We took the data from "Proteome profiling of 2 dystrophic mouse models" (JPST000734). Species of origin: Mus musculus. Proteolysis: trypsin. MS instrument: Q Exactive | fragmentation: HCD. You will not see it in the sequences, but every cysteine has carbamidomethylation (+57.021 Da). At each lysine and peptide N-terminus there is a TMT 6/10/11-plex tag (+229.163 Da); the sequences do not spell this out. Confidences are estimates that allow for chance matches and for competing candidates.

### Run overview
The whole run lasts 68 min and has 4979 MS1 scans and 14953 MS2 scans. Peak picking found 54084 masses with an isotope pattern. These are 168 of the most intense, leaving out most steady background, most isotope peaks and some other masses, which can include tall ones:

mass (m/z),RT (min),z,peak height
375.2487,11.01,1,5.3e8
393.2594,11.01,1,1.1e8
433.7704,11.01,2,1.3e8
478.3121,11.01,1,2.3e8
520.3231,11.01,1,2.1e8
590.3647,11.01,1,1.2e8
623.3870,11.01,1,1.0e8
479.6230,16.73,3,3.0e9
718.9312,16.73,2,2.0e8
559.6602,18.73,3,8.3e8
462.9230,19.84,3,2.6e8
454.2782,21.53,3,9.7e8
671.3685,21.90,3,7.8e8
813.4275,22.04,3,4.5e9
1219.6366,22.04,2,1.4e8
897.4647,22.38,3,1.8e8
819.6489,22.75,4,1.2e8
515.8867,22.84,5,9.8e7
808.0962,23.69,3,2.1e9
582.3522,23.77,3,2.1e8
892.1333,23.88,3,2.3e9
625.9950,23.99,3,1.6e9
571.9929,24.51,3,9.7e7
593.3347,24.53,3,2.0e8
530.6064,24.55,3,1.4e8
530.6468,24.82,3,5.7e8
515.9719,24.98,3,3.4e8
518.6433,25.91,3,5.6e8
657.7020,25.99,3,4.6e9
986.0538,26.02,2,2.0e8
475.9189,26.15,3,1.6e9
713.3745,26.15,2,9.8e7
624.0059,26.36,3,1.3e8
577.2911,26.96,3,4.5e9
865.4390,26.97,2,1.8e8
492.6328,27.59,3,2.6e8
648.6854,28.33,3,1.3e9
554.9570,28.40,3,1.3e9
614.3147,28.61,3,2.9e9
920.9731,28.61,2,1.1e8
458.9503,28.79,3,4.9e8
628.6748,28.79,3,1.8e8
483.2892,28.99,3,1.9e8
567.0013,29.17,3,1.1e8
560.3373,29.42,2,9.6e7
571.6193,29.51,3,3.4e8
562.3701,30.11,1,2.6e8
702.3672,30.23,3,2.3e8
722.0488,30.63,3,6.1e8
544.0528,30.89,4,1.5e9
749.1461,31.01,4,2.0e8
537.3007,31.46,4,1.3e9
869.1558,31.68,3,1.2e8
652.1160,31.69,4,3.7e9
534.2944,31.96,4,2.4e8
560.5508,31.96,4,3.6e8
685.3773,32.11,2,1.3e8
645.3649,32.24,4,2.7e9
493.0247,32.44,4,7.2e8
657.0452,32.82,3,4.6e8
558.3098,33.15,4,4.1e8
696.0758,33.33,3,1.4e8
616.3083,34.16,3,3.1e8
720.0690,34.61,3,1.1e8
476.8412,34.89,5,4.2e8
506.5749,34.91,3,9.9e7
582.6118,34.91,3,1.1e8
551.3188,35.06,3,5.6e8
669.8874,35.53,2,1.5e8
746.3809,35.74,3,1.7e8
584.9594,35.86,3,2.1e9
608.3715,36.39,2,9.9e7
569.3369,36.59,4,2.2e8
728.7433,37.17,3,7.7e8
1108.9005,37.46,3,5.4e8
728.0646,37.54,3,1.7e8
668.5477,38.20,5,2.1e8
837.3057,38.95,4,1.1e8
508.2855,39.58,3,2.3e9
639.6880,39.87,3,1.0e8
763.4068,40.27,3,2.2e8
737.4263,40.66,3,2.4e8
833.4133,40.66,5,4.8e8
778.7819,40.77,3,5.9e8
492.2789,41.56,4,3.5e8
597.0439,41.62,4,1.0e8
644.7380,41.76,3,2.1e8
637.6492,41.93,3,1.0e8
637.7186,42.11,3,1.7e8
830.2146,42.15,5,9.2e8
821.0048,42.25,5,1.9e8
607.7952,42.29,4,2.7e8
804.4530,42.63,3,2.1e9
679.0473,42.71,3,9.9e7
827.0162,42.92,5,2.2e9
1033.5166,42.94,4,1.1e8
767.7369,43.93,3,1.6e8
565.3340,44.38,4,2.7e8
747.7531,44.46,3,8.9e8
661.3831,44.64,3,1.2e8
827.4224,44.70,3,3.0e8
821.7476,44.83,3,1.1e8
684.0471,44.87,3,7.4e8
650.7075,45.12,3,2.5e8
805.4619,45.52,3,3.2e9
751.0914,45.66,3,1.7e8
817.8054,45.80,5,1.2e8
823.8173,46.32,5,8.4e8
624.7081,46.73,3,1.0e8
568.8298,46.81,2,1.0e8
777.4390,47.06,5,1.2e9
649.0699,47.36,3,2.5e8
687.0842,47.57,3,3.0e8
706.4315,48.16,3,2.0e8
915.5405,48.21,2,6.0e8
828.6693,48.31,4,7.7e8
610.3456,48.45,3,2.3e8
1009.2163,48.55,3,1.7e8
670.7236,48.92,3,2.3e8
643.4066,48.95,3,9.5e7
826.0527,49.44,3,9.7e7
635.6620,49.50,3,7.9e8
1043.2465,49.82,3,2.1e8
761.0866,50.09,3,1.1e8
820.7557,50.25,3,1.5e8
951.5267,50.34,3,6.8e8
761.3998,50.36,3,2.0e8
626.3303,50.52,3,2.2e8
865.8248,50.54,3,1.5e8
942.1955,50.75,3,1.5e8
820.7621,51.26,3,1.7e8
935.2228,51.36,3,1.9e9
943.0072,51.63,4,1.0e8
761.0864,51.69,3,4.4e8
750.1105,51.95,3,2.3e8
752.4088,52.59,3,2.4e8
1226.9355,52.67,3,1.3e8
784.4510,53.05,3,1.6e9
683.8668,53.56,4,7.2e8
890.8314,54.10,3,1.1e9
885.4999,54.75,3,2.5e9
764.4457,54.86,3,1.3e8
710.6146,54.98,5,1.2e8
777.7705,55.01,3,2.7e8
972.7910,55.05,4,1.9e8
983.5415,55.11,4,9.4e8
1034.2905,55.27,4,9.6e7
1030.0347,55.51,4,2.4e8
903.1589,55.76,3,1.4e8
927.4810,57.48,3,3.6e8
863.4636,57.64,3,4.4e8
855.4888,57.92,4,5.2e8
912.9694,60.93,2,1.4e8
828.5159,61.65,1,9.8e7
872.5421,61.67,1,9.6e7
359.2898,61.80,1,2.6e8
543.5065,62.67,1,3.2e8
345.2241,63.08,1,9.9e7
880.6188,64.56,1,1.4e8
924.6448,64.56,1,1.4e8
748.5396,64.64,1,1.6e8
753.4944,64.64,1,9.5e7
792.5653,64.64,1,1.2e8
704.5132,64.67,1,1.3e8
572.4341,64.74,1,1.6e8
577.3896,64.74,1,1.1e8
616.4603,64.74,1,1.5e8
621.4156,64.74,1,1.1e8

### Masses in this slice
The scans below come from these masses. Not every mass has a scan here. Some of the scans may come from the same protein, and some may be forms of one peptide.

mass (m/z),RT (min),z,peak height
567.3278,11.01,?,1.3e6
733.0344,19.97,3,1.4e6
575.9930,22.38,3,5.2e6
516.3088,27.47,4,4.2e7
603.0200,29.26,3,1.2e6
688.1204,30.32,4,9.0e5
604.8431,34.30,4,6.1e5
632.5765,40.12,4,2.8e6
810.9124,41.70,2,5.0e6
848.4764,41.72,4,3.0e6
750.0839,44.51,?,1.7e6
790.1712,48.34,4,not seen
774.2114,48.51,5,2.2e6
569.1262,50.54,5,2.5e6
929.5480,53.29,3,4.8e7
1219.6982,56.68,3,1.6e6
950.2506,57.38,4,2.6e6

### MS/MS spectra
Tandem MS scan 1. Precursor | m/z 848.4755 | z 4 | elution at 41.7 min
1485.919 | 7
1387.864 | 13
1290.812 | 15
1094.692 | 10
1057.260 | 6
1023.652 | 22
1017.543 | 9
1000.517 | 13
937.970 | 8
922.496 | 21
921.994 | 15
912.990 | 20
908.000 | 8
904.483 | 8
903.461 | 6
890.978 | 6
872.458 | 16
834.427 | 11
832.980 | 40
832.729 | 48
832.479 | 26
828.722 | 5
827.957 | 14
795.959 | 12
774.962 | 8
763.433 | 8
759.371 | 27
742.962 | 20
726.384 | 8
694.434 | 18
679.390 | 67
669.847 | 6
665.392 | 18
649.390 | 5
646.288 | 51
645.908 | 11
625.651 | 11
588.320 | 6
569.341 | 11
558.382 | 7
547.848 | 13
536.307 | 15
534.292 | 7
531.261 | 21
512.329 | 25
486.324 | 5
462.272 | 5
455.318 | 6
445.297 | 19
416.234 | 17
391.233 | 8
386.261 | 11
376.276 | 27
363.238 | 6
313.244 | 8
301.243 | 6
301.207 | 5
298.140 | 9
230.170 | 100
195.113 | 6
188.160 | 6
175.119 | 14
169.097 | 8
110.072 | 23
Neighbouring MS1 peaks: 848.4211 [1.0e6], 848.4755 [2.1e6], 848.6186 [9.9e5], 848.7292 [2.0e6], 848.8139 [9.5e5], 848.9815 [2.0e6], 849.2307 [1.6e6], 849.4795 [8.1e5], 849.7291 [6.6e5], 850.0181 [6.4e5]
Peptide matches:
- ADDDIIQKPAETSPPPVAPKPM[Oxidation]TLR: 99%
Protein: Cordon-bleu protein-like 1 (Cobll1, Q3UMF0)
Peak identities:
- y1, 175.119
- intact tag, 230.170
- PAE internal, 298.140
- b1, 301.207
- PPPV internal, 391.233
- b2, 416.234
- PPPVA internal, 462.272
- b3, 531.261
- y5-CH4SO, 569.341
- b4, 646.288
- b8++, 679.390
- y12-CH4SO++, 742.962
- b5, 759.371
- b10++, 763.433
- y12++, 774.962
- b11++, 827.957
- precursor-CH4SO++++, 832.479
- precursor-CH4SO++++ 13C, 832.729
- precursor-CH4SO++++ 13C2, 832.980
- b6, 872.458
- b13-H2O++, 912.990
- b13++, 921.994
- b13++ 13C, 922.496
- b7, 1000.517
- y7-CH4SO, 1023.652
- y8-CH4SO, 1094.692
- y10-CH4SO, 1290.812
- y11-CH4SO, 1387.864

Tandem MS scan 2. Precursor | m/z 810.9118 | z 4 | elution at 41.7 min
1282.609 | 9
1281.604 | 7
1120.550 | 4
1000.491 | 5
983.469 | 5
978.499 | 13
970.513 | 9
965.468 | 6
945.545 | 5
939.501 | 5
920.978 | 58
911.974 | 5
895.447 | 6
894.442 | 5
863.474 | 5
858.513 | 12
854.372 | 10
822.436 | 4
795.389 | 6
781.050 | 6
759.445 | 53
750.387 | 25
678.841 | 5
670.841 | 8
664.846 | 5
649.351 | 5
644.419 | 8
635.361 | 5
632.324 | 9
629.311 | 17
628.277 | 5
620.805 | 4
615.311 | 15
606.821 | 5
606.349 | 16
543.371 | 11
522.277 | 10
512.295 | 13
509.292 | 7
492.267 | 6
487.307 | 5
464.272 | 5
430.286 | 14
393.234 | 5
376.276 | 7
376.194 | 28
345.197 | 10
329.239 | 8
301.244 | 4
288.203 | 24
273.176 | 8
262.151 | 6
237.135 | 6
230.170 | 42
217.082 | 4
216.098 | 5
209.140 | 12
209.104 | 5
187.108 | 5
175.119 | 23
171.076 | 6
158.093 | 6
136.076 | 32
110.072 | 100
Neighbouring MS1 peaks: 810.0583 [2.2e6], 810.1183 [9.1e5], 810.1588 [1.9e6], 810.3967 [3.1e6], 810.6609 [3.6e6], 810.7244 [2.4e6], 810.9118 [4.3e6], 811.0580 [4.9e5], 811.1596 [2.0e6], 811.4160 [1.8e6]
Peptide matches:
- DFRYSTYHVPTKEETSTSYAELR picked at isotope +2: 55%
Protein: Titin (Ttn, A2ASS6), if the peptide is right
Peak identities:
- H immonium, 110.072
- Y immonium, 136.076
- y1-NH3, 158.093
- y1, 175.119
- intact tag, 230.170
- y2, 288.203
- b1, 345.197
- a2, 464.272
- b2, 492.267
- y14-H2O++, 911.974
- y14++, 920.978
- y15++, 970.513
- b8-NH3, 1282.609

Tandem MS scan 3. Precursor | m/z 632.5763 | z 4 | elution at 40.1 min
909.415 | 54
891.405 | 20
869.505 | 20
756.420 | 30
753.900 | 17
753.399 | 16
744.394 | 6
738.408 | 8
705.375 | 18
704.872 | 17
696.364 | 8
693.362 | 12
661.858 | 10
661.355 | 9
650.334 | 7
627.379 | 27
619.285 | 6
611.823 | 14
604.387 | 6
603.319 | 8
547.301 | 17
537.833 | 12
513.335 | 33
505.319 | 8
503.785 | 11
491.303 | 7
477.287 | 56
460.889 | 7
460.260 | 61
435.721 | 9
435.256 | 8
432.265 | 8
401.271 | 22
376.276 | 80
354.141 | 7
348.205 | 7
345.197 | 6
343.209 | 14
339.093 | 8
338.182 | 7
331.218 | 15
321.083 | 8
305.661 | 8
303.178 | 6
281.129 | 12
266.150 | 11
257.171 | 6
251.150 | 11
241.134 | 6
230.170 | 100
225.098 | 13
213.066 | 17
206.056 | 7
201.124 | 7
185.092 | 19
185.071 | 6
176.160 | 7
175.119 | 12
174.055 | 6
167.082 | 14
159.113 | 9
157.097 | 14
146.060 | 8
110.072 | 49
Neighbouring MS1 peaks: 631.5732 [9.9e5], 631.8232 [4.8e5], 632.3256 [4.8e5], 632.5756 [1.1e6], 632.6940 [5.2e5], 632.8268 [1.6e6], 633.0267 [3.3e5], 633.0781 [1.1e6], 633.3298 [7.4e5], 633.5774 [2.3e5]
Peptide matches:
- TEW[Trp->Kynurenin]GSDLPSVESHLENHK: 90%
Protein: Dystonin (Dst, Q91ZU6)
Peak identities:
- H immonium, 110.072
- PS-CO internal, 157.097
- PS-H2O internal, 167.082
- PS internal, 185.092
- SH internal, 225.098
- intact tag, 230.170
- HL internal, 251.150
- y2++, 257.171
- b1, 331.218
- SHL internal, 338.182
- ESH internal, 354.141
- y1, 376.276
- a2, 432.265
- y5++, 435.256
- b2, 460.260
- y6++, 503.785
- y2, 513.335
- y7++, 547.301
- y8++, 611.823
- y3, 627.379
- b3, 650.334
- y9++, 661.355
- y9++ 13C, 661.858
- y10-NH3++, 696.364
- y10++, 704.872
- y10++ 13C, 705.375
- y4-H2O, 738.408
- y11-H2O++, 744.394
- y11++, 753.399
- y11++ 13C, 753.900
- y4, 756.420
- y5, 869.505
- b6-H2O, 891.405
- b6, 909.415

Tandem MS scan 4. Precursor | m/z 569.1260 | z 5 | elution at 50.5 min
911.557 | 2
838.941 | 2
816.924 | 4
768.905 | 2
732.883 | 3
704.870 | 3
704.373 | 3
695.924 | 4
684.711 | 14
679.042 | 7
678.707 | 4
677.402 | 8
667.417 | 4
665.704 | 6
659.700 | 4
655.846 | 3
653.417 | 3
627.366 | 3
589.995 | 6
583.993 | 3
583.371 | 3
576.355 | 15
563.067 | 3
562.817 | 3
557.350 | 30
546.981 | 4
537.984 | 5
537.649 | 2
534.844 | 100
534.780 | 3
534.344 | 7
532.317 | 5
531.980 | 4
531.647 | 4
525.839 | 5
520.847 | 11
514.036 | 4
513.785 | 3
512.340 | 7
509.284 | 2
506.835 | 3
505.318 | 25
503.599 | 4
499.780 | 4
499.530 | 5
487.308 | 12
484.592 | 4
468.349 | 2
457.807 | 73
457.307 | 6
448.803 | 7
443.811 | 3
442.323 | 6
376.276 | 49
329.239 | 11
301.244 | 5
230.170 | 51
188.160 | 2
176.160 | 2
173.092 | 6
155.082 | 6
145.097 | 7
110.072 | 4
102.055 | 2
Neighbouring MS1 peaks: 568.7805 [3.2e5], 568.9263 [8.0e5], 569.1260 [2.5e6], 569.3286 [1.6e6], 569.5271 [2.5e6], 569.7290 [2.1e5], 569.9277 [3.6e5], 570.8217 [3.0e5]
Peptide matches:
- VLDKPGPPAGPLEINGLTAEK plus a calcium ion in place of two protons (+37.947 Da), site not determined: 90%
Protein: Titin (Ttn, A2ASS6)
Peak identities:
- E immonium, 102.055
- TA-CO internal, 145.097
- PG internal, 155.082
- TA internal, 173.092
- intact tag, 230.170
- a1, 301.244
- b1, 329.239
- y1, 376.276
- b2, 442.323
- b4-H2O++, 448.803
- b4++, 457.807
- y2-H2O, 487.308
- y2, 505.318
- KPG internal, 512.340
- b6-H2O++, 525.839
- b6++, 534.844
- b3, 557.350
- y3, 576.355
- b7++, 583.371
- DKPG internal, 627.366
- b9++, 667.417
- y4, 677.402
- b10++, 695.924
- y14++, 838.941

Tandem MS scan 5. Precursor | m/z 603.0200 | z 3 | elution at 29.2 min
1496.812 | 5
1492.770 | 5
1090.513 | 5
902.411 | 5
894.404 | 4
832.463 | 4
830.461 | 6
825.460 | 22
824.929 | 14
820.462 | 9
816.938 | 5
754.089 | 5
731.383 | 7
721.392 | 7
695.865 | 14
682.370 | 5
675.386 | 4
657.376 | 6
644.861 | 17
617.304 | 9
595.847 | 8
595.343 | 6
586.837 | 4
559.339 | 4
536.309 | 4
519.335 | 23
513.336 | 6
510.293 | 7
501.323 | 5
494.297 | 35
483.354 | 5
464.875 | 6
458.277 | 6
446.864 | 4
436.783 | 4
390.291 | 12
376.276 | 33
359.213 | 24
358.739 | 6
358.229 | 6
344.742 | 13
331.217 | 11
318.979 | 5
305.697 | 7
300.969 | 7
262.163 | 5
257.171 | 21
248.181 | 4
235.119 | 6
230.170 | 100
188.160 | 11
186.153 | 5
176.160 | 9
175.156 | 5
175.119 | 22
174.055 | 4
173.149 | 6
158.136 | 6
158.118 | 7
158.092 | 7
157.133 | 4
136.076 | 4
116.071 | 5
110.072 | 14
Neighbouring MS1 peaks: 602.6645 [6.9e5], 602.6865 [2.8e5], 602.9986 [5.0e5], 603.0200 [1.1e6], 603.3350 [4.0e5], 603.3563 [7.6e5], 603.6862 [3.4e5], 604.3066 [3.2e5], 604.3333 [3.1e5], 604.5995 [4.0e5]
Peptide matches:
- EVGKDVSDE[Methyl]K: 90%
Protein: Citrate synthase, mitochondrial (Cs, Q9CZU6)
Peak identities:
- intact tag, 230.170
- a1, 331.217
- b1, 359.213
- y1, 376.276
- b4++, 436.783
- b2, 458.277
- b5++, 494.297
- y2-H2O, 501.323
- y2, 519.335
- b8++, 644.861
- y8++, 675.386
- y4, 721.392
- y5, 820.462

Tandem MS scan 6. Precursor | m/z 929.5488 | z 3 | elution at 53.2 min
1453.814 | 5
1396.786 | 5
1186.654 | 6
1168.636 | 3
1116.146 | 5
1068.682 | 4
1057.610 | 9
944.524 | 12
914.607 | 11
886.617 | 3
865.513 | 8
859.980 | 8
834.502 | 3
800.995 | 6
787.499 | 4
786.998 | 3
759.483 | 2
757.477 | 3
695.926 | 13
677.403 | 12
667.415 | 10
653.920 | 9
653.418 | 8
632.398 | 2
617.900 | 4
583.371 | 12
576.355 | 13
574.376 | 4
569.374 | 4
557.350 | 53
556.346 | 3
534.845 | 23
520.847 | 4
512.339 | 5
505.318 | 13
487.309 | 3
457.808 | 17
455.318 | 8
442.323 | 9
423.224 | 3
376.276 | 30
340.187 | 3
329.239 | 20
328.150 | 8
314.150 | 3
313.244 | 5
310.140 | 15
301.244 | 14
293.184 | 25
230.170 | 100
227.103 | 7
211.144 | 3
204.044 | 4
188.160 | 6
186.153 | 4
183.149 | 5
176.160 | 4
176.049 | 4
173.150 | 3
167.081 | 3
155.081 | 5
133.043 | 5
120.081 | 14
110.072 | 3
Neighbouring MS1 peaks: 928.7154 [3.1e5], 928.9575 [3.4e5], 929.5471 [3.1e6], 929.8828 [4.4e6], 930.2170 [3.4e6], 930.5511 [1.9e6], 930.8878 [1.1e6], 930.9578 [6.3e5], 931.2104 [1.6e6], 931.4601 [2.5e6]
Compared with scan 4, this peptide measures about 54.97 Da lighter. The peaks in common include that scan's b6++, b7++, b9++, b10++, y1, y2, y3 and y4.
Peptide matches:
- VLDKPGPPAGPLEIN[Ammonia-loss]GLTAEK: 70%
Protein: Titin (Ttn, A2ASS6), if the peptide is right
Peak identities:
- PG internal, 155.081
- PL-CO internal, 183.149
- PL internal, 211.144
- intact tag, 230.170
- a1, 301.244
- b1, 329.239
- PLE internal, 340.187
- y1, 376.276
- b2, 442.323
- KP internal, 455.318
- b4++, 457.808
- y2-H2O, 487.309
- y2, 505.318
- KPG internal, 512.339
- b6++, 534.845
- b3, 557.350
- y3, 576.355
- b7++, 583.371
- b9++, 667.415
- y4, 677.403
- b10++, 695.926
- b12++, 800.995
- y15++, 859.980
- b13++, 865.513
- a4, 886.617
- b4, 914.607
- y7, 944.524
- y8, 1057.610
- b6, 1068.682
- y9-H2O, 1168.636
- y9, 1186.654
- y11, 1396.786
- y12, 1453.814

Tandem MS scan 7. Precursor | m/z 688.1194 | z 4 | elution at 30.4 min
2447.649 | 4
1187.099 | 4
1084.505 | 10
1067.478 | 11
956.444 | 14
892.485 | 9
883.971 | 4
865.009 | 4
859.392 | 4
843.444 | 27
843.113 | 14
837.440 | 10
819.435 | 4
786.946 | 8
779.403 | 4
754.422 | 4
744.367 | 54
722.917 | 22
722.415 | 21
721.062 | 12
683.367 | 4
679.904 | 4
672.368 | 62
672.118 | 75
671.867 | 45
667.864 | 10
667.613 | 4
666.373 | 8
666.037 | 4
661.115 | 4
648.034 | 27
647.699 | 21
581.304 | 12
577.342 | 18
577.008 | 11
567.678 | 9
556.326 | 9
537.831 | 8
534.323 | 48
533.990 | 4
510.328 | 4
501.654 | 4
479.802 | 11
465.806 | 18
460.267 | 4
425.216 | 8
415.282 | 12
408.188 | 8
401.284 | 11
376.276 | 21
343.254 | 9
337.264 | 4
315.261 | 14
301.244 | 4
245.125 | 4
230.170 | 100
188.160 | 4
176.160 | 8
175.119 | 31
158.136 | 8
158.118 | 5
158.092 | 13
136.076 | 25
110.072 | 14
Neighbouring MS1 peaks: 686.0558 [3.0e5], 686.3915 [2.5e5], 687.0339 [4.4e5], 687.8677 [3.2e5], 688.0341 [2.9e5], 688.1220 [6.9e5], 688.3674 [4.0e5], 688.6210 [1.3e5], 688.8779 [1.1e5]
Peptide matches:
- IKEEM[Oxidation]SKDQPDYGVYSR picked at isotope +1: 99%
Protein: Dedicator of cytokinesis protein 2 (Dock2, Q8C3J5)
Peak identities:
- Y immonium, 136.076
- y1-NH3, 158.092
- y1, 175.119
- intact tag, 230.170
- y2-NH3, 245.125
- a1, 315.261
- b1, 343.254
- y3-NH3, 408.188
- b3++, 415.282
- y3, 425.216
- b4++, 479.802
- y5, 581.304
- precursor-CH4SO++++, 671.867
- precursor-CH4SO++++ 13C, 672.118
- precursor-CH4SO++++ 13C2, 672.368
- precursor-H2O++++, 683.367
- y6, 744.367
- y7, 859.392
- y8, 956.444
- y9-NH3, 1067.478
- y9, 1084.505

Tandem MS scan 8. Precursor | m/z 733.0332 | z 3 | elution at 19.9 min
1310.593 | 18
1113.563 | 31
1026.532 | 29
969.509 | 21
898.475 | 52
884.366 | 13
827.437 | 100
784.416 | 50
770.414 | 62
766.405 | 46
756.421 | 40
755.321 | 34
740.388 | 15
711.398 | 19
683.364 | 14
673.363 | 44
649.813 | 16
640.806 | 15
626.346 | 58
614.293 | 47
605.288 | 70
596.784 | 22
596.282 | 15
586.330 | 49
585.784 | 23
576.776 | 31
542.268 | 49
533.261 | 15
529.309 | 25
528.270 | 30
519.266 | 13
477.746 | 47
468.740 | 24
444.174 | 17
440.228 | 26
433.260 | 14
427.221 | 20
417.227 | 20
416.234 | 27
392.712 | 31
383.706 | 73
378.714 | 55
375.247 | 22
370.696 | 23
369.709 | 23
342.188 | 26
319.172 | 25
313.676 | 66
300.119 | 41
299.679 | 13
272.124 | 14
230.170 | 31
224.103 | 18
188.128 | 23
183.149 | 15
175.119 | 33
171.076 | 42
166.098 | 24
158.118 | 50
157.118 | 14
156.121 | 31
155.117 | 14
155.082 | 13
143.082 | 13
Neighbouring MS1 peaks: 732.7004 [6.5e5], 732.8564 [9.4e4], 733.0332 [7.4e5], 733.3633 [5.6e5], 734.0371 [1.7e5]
Peptide matches: not identified

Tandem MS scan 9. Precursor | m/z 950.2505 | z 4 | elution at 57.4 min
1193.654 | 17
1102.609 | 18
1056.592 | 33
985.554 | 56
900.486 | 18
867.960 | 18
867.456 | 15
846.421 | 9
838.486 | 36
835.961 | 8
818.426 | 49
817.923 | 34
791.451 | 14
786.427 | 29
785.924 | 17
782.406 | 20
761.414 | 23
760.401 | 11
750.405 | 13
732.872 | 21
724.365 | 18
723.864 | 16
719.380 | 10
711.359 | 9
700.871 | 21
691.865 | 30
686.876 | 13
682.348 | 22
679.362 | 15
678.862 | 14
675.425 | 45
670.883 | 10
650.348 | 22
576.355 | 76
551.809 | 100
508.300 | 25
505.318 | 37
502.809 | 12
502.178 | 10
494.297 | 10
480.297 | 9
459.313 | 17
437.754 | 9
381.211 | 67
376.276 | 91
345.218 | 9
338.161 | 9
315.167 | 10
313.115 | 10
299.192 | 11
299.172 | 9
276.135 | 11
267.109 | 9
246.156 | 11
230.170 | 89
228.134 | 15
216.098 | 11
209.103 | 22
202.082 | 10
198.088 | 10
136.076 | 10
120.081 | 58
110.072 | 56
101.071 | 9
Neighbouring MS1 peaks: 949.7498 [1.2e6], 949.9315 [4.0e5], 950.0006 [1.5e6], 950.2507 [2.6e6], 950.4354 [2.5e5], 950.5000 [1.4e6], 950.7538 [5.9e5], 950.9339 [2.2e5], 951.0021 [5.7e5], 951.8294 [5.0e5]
Peptide matches:
- YRPDLIDM[Oxidation]NTVAVQSNLANLEHAFYVAEK picked at isotope +2: 75%
- YRPDLIDM[Oxidation]NTVAVQSNLAN[Deamidated]LEHAFYVAEK picked at isotope +1: 15%
- YRPDLIDM[Oxidation]NTVAVQSN[Deamidated]LANLEHAFYVAEK picked at isotope +1: 5%
Protein: Dystonin (Dst, Q91ZU6)
Peak identities for the leading candidate:
- Q immonium, 101.071
- H immonium, 110.072
- F immonium, 120.081
- Y immonium, 136.076
- NT-H2O internal, 198.088
- SN internal, 202.082
- HA internal, 209.103
- NT internal, 216.098
- VQ internal, 228.134
- intact tag, 230.170
- EH internal, 267.109
- AVQ internal, 299.172
- NTV internal, 315.167
- y1, 376.276
- b4++, 381.211
- b5++, 437.754
- b6++, 494.297
- y2, 505.318
- b7++, 551.809
- y3, 576.355
- y4, 675.425
- b9++, 682.348
- b10-H2O++, 723.864
- b10-NH3++, 724.365
- b10++, 732.872
- b4, 761.414
- b11++, 782.406
- b12++, 817.923
- b12++ 13C, 818.426
- y5, 838.486
- b13++, 867.456
- b13++ 13C, 867.960
- y6, 985.554
- y7, 1056.592
- b7, 1102.609
- y8, 1193.654

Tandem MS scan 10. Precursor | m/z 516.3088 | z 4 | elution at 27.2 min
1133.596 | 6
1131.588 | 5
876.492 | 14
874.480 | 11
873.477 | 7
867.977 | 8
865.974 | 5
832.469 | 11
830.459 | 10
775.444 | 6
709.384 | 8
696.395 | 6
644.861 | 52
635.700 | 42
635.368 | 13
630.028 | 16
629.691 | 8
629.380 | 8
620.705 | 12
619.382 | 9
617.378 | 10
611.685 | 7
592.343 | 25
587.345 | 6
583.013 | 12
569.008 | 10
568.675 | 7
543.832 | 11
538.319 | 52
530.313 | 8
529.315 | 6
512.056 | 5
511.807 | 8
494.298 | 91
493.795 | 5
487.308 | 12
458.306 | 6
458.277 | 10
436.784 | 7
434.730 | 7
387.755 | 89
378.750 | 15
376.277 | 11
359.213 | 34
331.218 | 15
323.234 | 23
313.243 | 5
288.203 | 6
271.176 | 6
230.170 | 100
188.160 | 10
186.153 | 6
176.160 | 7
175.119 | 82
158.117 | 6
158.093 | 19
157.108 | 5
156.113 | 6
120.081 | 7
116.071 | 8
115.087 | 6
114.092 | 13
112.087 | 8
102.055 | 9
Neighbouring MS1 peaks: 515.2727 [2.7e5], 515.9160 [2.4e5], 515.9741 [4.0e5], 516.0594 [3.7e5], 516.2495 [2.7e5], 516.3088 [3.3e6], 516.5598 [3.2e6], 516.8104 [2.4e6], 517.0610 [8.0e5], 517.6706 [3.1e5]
Relative to scan 5, the neutral mass is about 255.17 Da heavier. Shared peaks include that scan's b1, b2, b4++, b5++ and b8++.
Peptide matches:
- EVGKDVSDEKLR: 99%
Protein: Citrate synthase, mitochondrial (Cs, Q9CZU6)
Peak identities:
- E immonium, 102.055
- R-NH3 immonium, 112.087
- y1-H2O, 157.108
- y1-NH3, 158.093
- y1, 175.119
- intact tag, 230.170
- y2-NH3, 271.176
- y2, 288.203
- y3++, 323.234
- a1, 331.218
- b1, 359.213
- y4-H2O++, 378.750
- y4++, 387.755
- b4++, 436.784
- b2, 458.277
- a3, 487.308
- b5++, 494.298
- precursor-H2O++++, 511.807
- precursor-NH3++++, 512.056
- y7-H2O++, 529.315
- GKD internal, 530.313
- y7++, 538.319
- b6++, 543.832
- y11+++, 568.675
- y11+++ 13C, 569.008
- b7++, 587.345
- b10+++, 592.343
- VGKD internal, 629.380
- b8++, 644.861
- b9++, 709.384

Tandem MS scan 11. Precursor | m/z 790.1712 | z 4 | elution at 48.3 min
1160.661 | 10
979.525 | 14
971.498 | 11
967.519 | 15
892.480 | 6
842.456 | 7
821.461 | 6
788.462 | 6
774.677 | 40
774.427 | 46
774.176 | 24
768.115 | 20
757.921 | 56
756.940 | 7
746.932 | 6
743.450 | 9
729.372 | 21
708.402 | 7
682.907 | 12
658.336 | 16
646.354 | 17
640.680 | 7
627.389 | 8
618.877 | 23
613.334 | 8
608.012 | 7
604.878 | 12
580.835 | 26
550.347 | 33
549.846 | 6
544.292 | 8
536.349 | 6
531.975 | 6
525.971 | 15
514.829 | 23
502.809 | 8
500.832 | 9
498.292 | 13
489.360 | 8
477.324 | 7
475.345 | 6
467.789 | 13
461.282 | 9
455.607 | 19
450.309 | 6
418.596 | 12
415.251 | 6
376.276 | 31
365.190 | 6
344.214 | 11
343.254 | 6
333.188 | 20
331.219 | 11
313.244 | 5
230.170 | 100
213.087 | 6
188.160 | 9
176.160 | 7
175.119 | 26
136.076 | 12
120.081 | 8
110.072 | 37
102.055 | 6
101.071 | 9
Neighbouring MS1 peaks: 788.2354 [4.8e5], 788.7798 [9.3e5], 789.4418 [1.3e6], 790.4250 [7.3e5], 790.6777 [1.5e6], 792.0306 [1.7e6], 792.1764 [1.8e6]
Peptide matches:
- NAENAIEALKEYEPEM[Oxidation]GKVYR: 90%
Protein: Sarcoplasmic/endoplasmic reticulum calcium ATPase 1 (Atp2a1, Q8R429) (or a close relative)
Peak identities:
- E immonium, 102.055
- Y immonium, 136.076
- y1, 175.119
- intact tag, 230.170
- b1, 344.214
- b2, 415.251
- b3, 544.292
- b4, 658.336
- b5, 729.372
- b10++, 756.940
- precursor-CH4SO++++, 774.176
- precursor-CH4SO++++ 13C, 774.427
- precursor-CH4SO++++ 13C2, 774.677
- b11++, 821.461
- b6, 842.456
- b13++, 967.519
- b7, 971.498
- y8-CH4SO, 1160.661

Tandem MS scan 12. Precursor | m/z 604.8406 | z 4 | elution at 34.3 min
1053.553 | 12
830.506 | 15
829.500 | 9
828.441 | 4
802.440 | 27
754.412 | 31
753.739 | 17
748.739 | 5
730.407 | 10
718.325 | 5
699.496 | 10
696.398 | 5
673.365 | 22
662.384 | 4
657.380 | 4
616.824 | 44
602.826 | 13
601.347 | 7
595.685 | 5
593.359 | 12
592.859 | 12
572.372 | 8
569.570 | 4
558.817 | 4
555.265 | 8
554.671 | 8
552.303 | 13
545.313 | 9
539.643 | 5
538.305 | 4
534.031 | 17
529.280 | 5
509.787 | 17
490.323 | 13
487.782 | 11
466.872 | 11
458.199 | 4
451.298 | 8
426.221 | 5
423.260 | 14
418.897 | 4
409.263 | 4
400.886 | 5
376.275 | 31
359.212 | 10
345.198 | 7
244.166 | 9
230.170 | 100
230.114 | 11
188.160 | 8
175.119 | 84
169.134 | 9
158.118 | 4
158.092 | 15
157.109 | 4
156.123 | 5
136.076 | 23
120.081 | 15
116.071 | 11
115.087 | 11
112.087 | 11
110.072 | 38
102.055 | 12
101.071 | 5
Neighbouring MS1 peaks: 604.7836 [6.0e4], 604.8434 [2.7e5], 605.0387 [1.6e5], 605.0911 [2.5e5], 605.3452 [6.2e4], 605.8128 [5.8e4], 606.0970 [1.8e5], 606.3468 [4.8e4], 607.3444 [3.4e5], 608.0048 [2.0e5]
Peptide matches:
- EKEEEELLRPVTTTQR: 99%
Protein: Titin (Ttn, A2ASS6)
Peak identities:
- Q immonium, 101.071
- E immonium, 102.055
- R-NH3 immonium, 112.087
- y1-H2O, 157.109
- y1-NH3, 158.092
- y1, 175.119
- intact tag, 230.170
- b1, 359.212
- b3++, 423.260
- b4++, 487.782
- b5++, 552.303
- y10++, 592.859
- y10++ 13C, 593.359
- b6++, 616.824
- y11++, 657.380
- b7++, 673.365
- y7, 802.440

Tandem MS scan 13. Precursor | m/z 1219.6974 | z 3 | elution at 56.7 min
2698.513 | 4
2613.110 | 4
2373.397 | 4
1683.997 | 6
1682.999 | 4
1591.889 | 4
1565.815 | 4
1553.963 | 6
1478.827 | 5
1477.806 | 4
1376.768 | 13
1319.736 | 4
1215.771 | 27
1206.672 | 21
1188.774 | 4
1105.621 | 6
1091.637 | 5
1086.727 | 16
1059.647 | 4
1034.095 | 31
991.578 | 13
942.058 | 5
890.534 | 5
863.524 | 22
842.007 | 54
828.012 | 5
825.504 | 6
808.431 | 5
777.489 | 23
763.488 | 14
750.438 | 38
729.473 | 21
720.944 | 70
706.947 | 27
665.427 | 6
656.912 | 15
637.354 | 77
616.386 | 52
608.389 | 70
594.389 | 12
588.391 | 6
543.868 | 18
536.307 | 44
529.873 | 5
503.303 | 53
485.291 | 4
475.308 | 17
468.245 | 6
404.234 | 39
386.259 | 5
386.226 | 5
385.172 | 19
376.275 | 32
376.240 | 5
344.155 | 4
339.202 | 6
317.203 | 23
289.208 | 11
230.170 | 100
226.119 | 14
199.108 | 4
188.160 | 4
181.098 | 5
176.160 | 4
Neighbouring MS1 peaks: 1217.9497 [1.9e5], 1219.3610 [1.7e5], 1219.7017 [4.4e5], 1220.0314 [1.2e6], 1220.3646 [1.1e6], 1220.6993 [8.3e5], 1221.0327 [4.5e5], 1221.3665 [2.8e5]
Peptide matches:
- SSVIIKEPQIEPTADLTGITNQLITCK: 99%
Protein: Titin (Ttn, A2ASS6)
Peak identities:
- PT-H2O internal, 181.098
- PT internal, 199.108
- PQ internal, 226.119
- intact tag, 230.170
- a1, 289.208
- b1, 317.203
- PQI internal, 339.202
- TNQ internal, 344.155
- a2, 376.240
- y1, 376.275
- PTAD internal, 385.172
- b2-H2O, 386.226
- b2, 404.234
- EPQI internal, 468.245
- a3, 475.308
- b3-H2O, 485.291
- b3, 503.303
- y2, 536.307
- b6++, 543.868
- a4, 588.391
- b7++, 608.389
- b4, 616.386
- y3, 637.354
- b8++, 656.912
- b9++, 720.944
- b5, 729.473
- y4, 750.438
- b10++, 777.489
- b11++, 842.007
- y5, 863.524
- b12++, 890.534
- y6, 991.578
- b15++, 1034.095
- b6, 1086.727
- y7, 1105.621
- y8, 1206.672
- b7, 1215.771
- y10, 1376.768
- b10, 1553.963
- b11, 1682.999
- b11 13C, 1683.997

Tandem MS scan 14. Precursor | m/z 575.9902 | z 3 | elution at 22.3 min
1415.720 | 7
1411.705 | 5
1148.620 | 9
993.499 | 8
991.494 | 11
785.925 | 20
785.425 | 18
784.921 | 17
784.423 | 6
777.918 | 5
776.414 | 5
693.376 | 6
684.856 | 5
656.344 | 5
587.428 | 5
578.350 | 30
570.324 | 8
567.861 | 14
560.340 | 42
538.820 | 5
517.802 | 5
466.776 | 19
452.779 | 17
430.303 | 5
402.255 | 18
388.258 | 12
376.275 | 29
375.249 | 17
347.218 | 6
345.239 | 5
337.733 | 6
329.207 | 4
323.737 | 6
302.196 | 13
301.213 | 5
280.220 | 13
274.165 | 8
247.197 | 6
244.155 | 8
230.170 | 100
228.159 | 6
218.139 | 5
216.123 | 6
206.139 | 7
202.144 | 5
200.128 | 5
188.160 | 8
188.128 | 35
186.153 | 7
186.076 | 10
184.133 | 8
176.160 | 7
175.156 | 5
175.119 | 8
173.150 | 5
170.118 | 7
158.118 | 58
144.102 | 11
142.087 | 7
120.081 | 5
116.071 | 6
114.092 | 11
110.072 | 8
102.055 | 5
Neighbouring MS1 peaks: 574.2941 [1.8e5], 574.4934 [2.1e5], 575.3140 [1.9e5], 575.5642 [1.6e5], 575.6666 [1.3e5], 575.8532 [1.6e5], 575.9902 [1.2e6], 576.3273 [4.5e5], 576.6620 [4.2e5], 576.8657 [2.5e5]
Peptide matches:
- KSEETDW[Oxidation]K: 90%
Protein: Titin (Ttn, A2ASS6)
Peak identities:
- E immonium, 102.055
- intact tag, 230.170
- b2++, 337.733
- y1, 376.275
- b3++, 402.255
- b4++, 466.776
- y2-H2O, 560.340
- y2, 578.350
- b1, 587.428
- y3, 693.376
- y4-H2O, 776.414
- b6, 1148.620

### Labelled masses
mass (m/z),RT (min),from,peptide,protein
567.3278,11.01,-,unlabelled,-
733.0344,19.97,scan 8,unlabelled,-
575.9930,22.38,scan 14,KSEETDW[Oxidation]K,Ttn
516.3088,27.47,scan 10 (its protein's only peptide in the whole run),EVGKDVSDEKLR,Cs (rests on one peptide)
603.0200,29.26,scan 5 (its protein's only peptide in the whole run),EVGKDVSDE[Methyl]K,Cs (rests on one peptide)
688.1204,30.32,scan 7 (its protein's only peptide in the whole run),IKEEM[Oxidation]SKDQPDYGVYSR picked at isotope +1,Dock2 (rests on one peptide)
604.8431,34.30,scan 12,EKEEEELLRPVTTTQR,Ttn
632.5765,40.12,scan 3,TEW[Trp->Kynurenin]GSDLPSVESHLENHK,Dst
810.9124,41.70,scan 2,DFRYSTYHVPTKEETSTSYAELR picked at isotope +2 (uncertain),"Ttn, if the peptide is right"
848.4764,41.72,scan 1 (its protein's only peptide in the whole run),ADDDIIQKPAETSPPPVAPKPM[Oxidation]TLR,Cobll1 (rests on one peptide)
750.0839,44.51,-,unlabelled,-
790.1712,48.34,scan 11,NAENAIEALKEYEPEM[Oxidation]GKVYR,Atp2a1 (or a close relative)
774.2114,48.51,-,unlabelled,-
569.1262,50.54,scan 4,VLDKPGPPAGPLEINGLTAEK + a calcium ion in place of two protons (+37.947 Da) (site open),Ttn
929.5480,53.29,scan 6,VLDKPGPPAGPLEIN[Ammonia-loss]GLTAEK (uncertain),"Ttn, if the peptide is right"
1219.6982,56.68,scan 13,SSVIIKEPQIEPTADLTGITNQLITCK,Ttn
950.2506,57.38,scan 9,YRPDLIDM[Oxidation]NTVAVQSNLANLEHAFYVAEK picked at isotope +2 (uncertain),Dst

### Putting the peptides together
- Scans 3 and 9: 2 peptides of Dystonin (Dst, Q91ZU6). These scans cover residues 193-221 and 625-642 of its 7393 residues.
- Scans 4, 12, 13 and 14: 4 peptides of Titin (Ttn, A2ASS6). These scans cover residues 27668-27688, 27913-27920, 30423-30449 and 33988-34003 of its 35213 residues. Scans 2 and 6 may belong here too.
- Scans 5 and 10: 2 peptides of Citrate synthase, mitochondrial (Cs, Q9CZU6). These scans cover residues 318-329 of its 464 residues.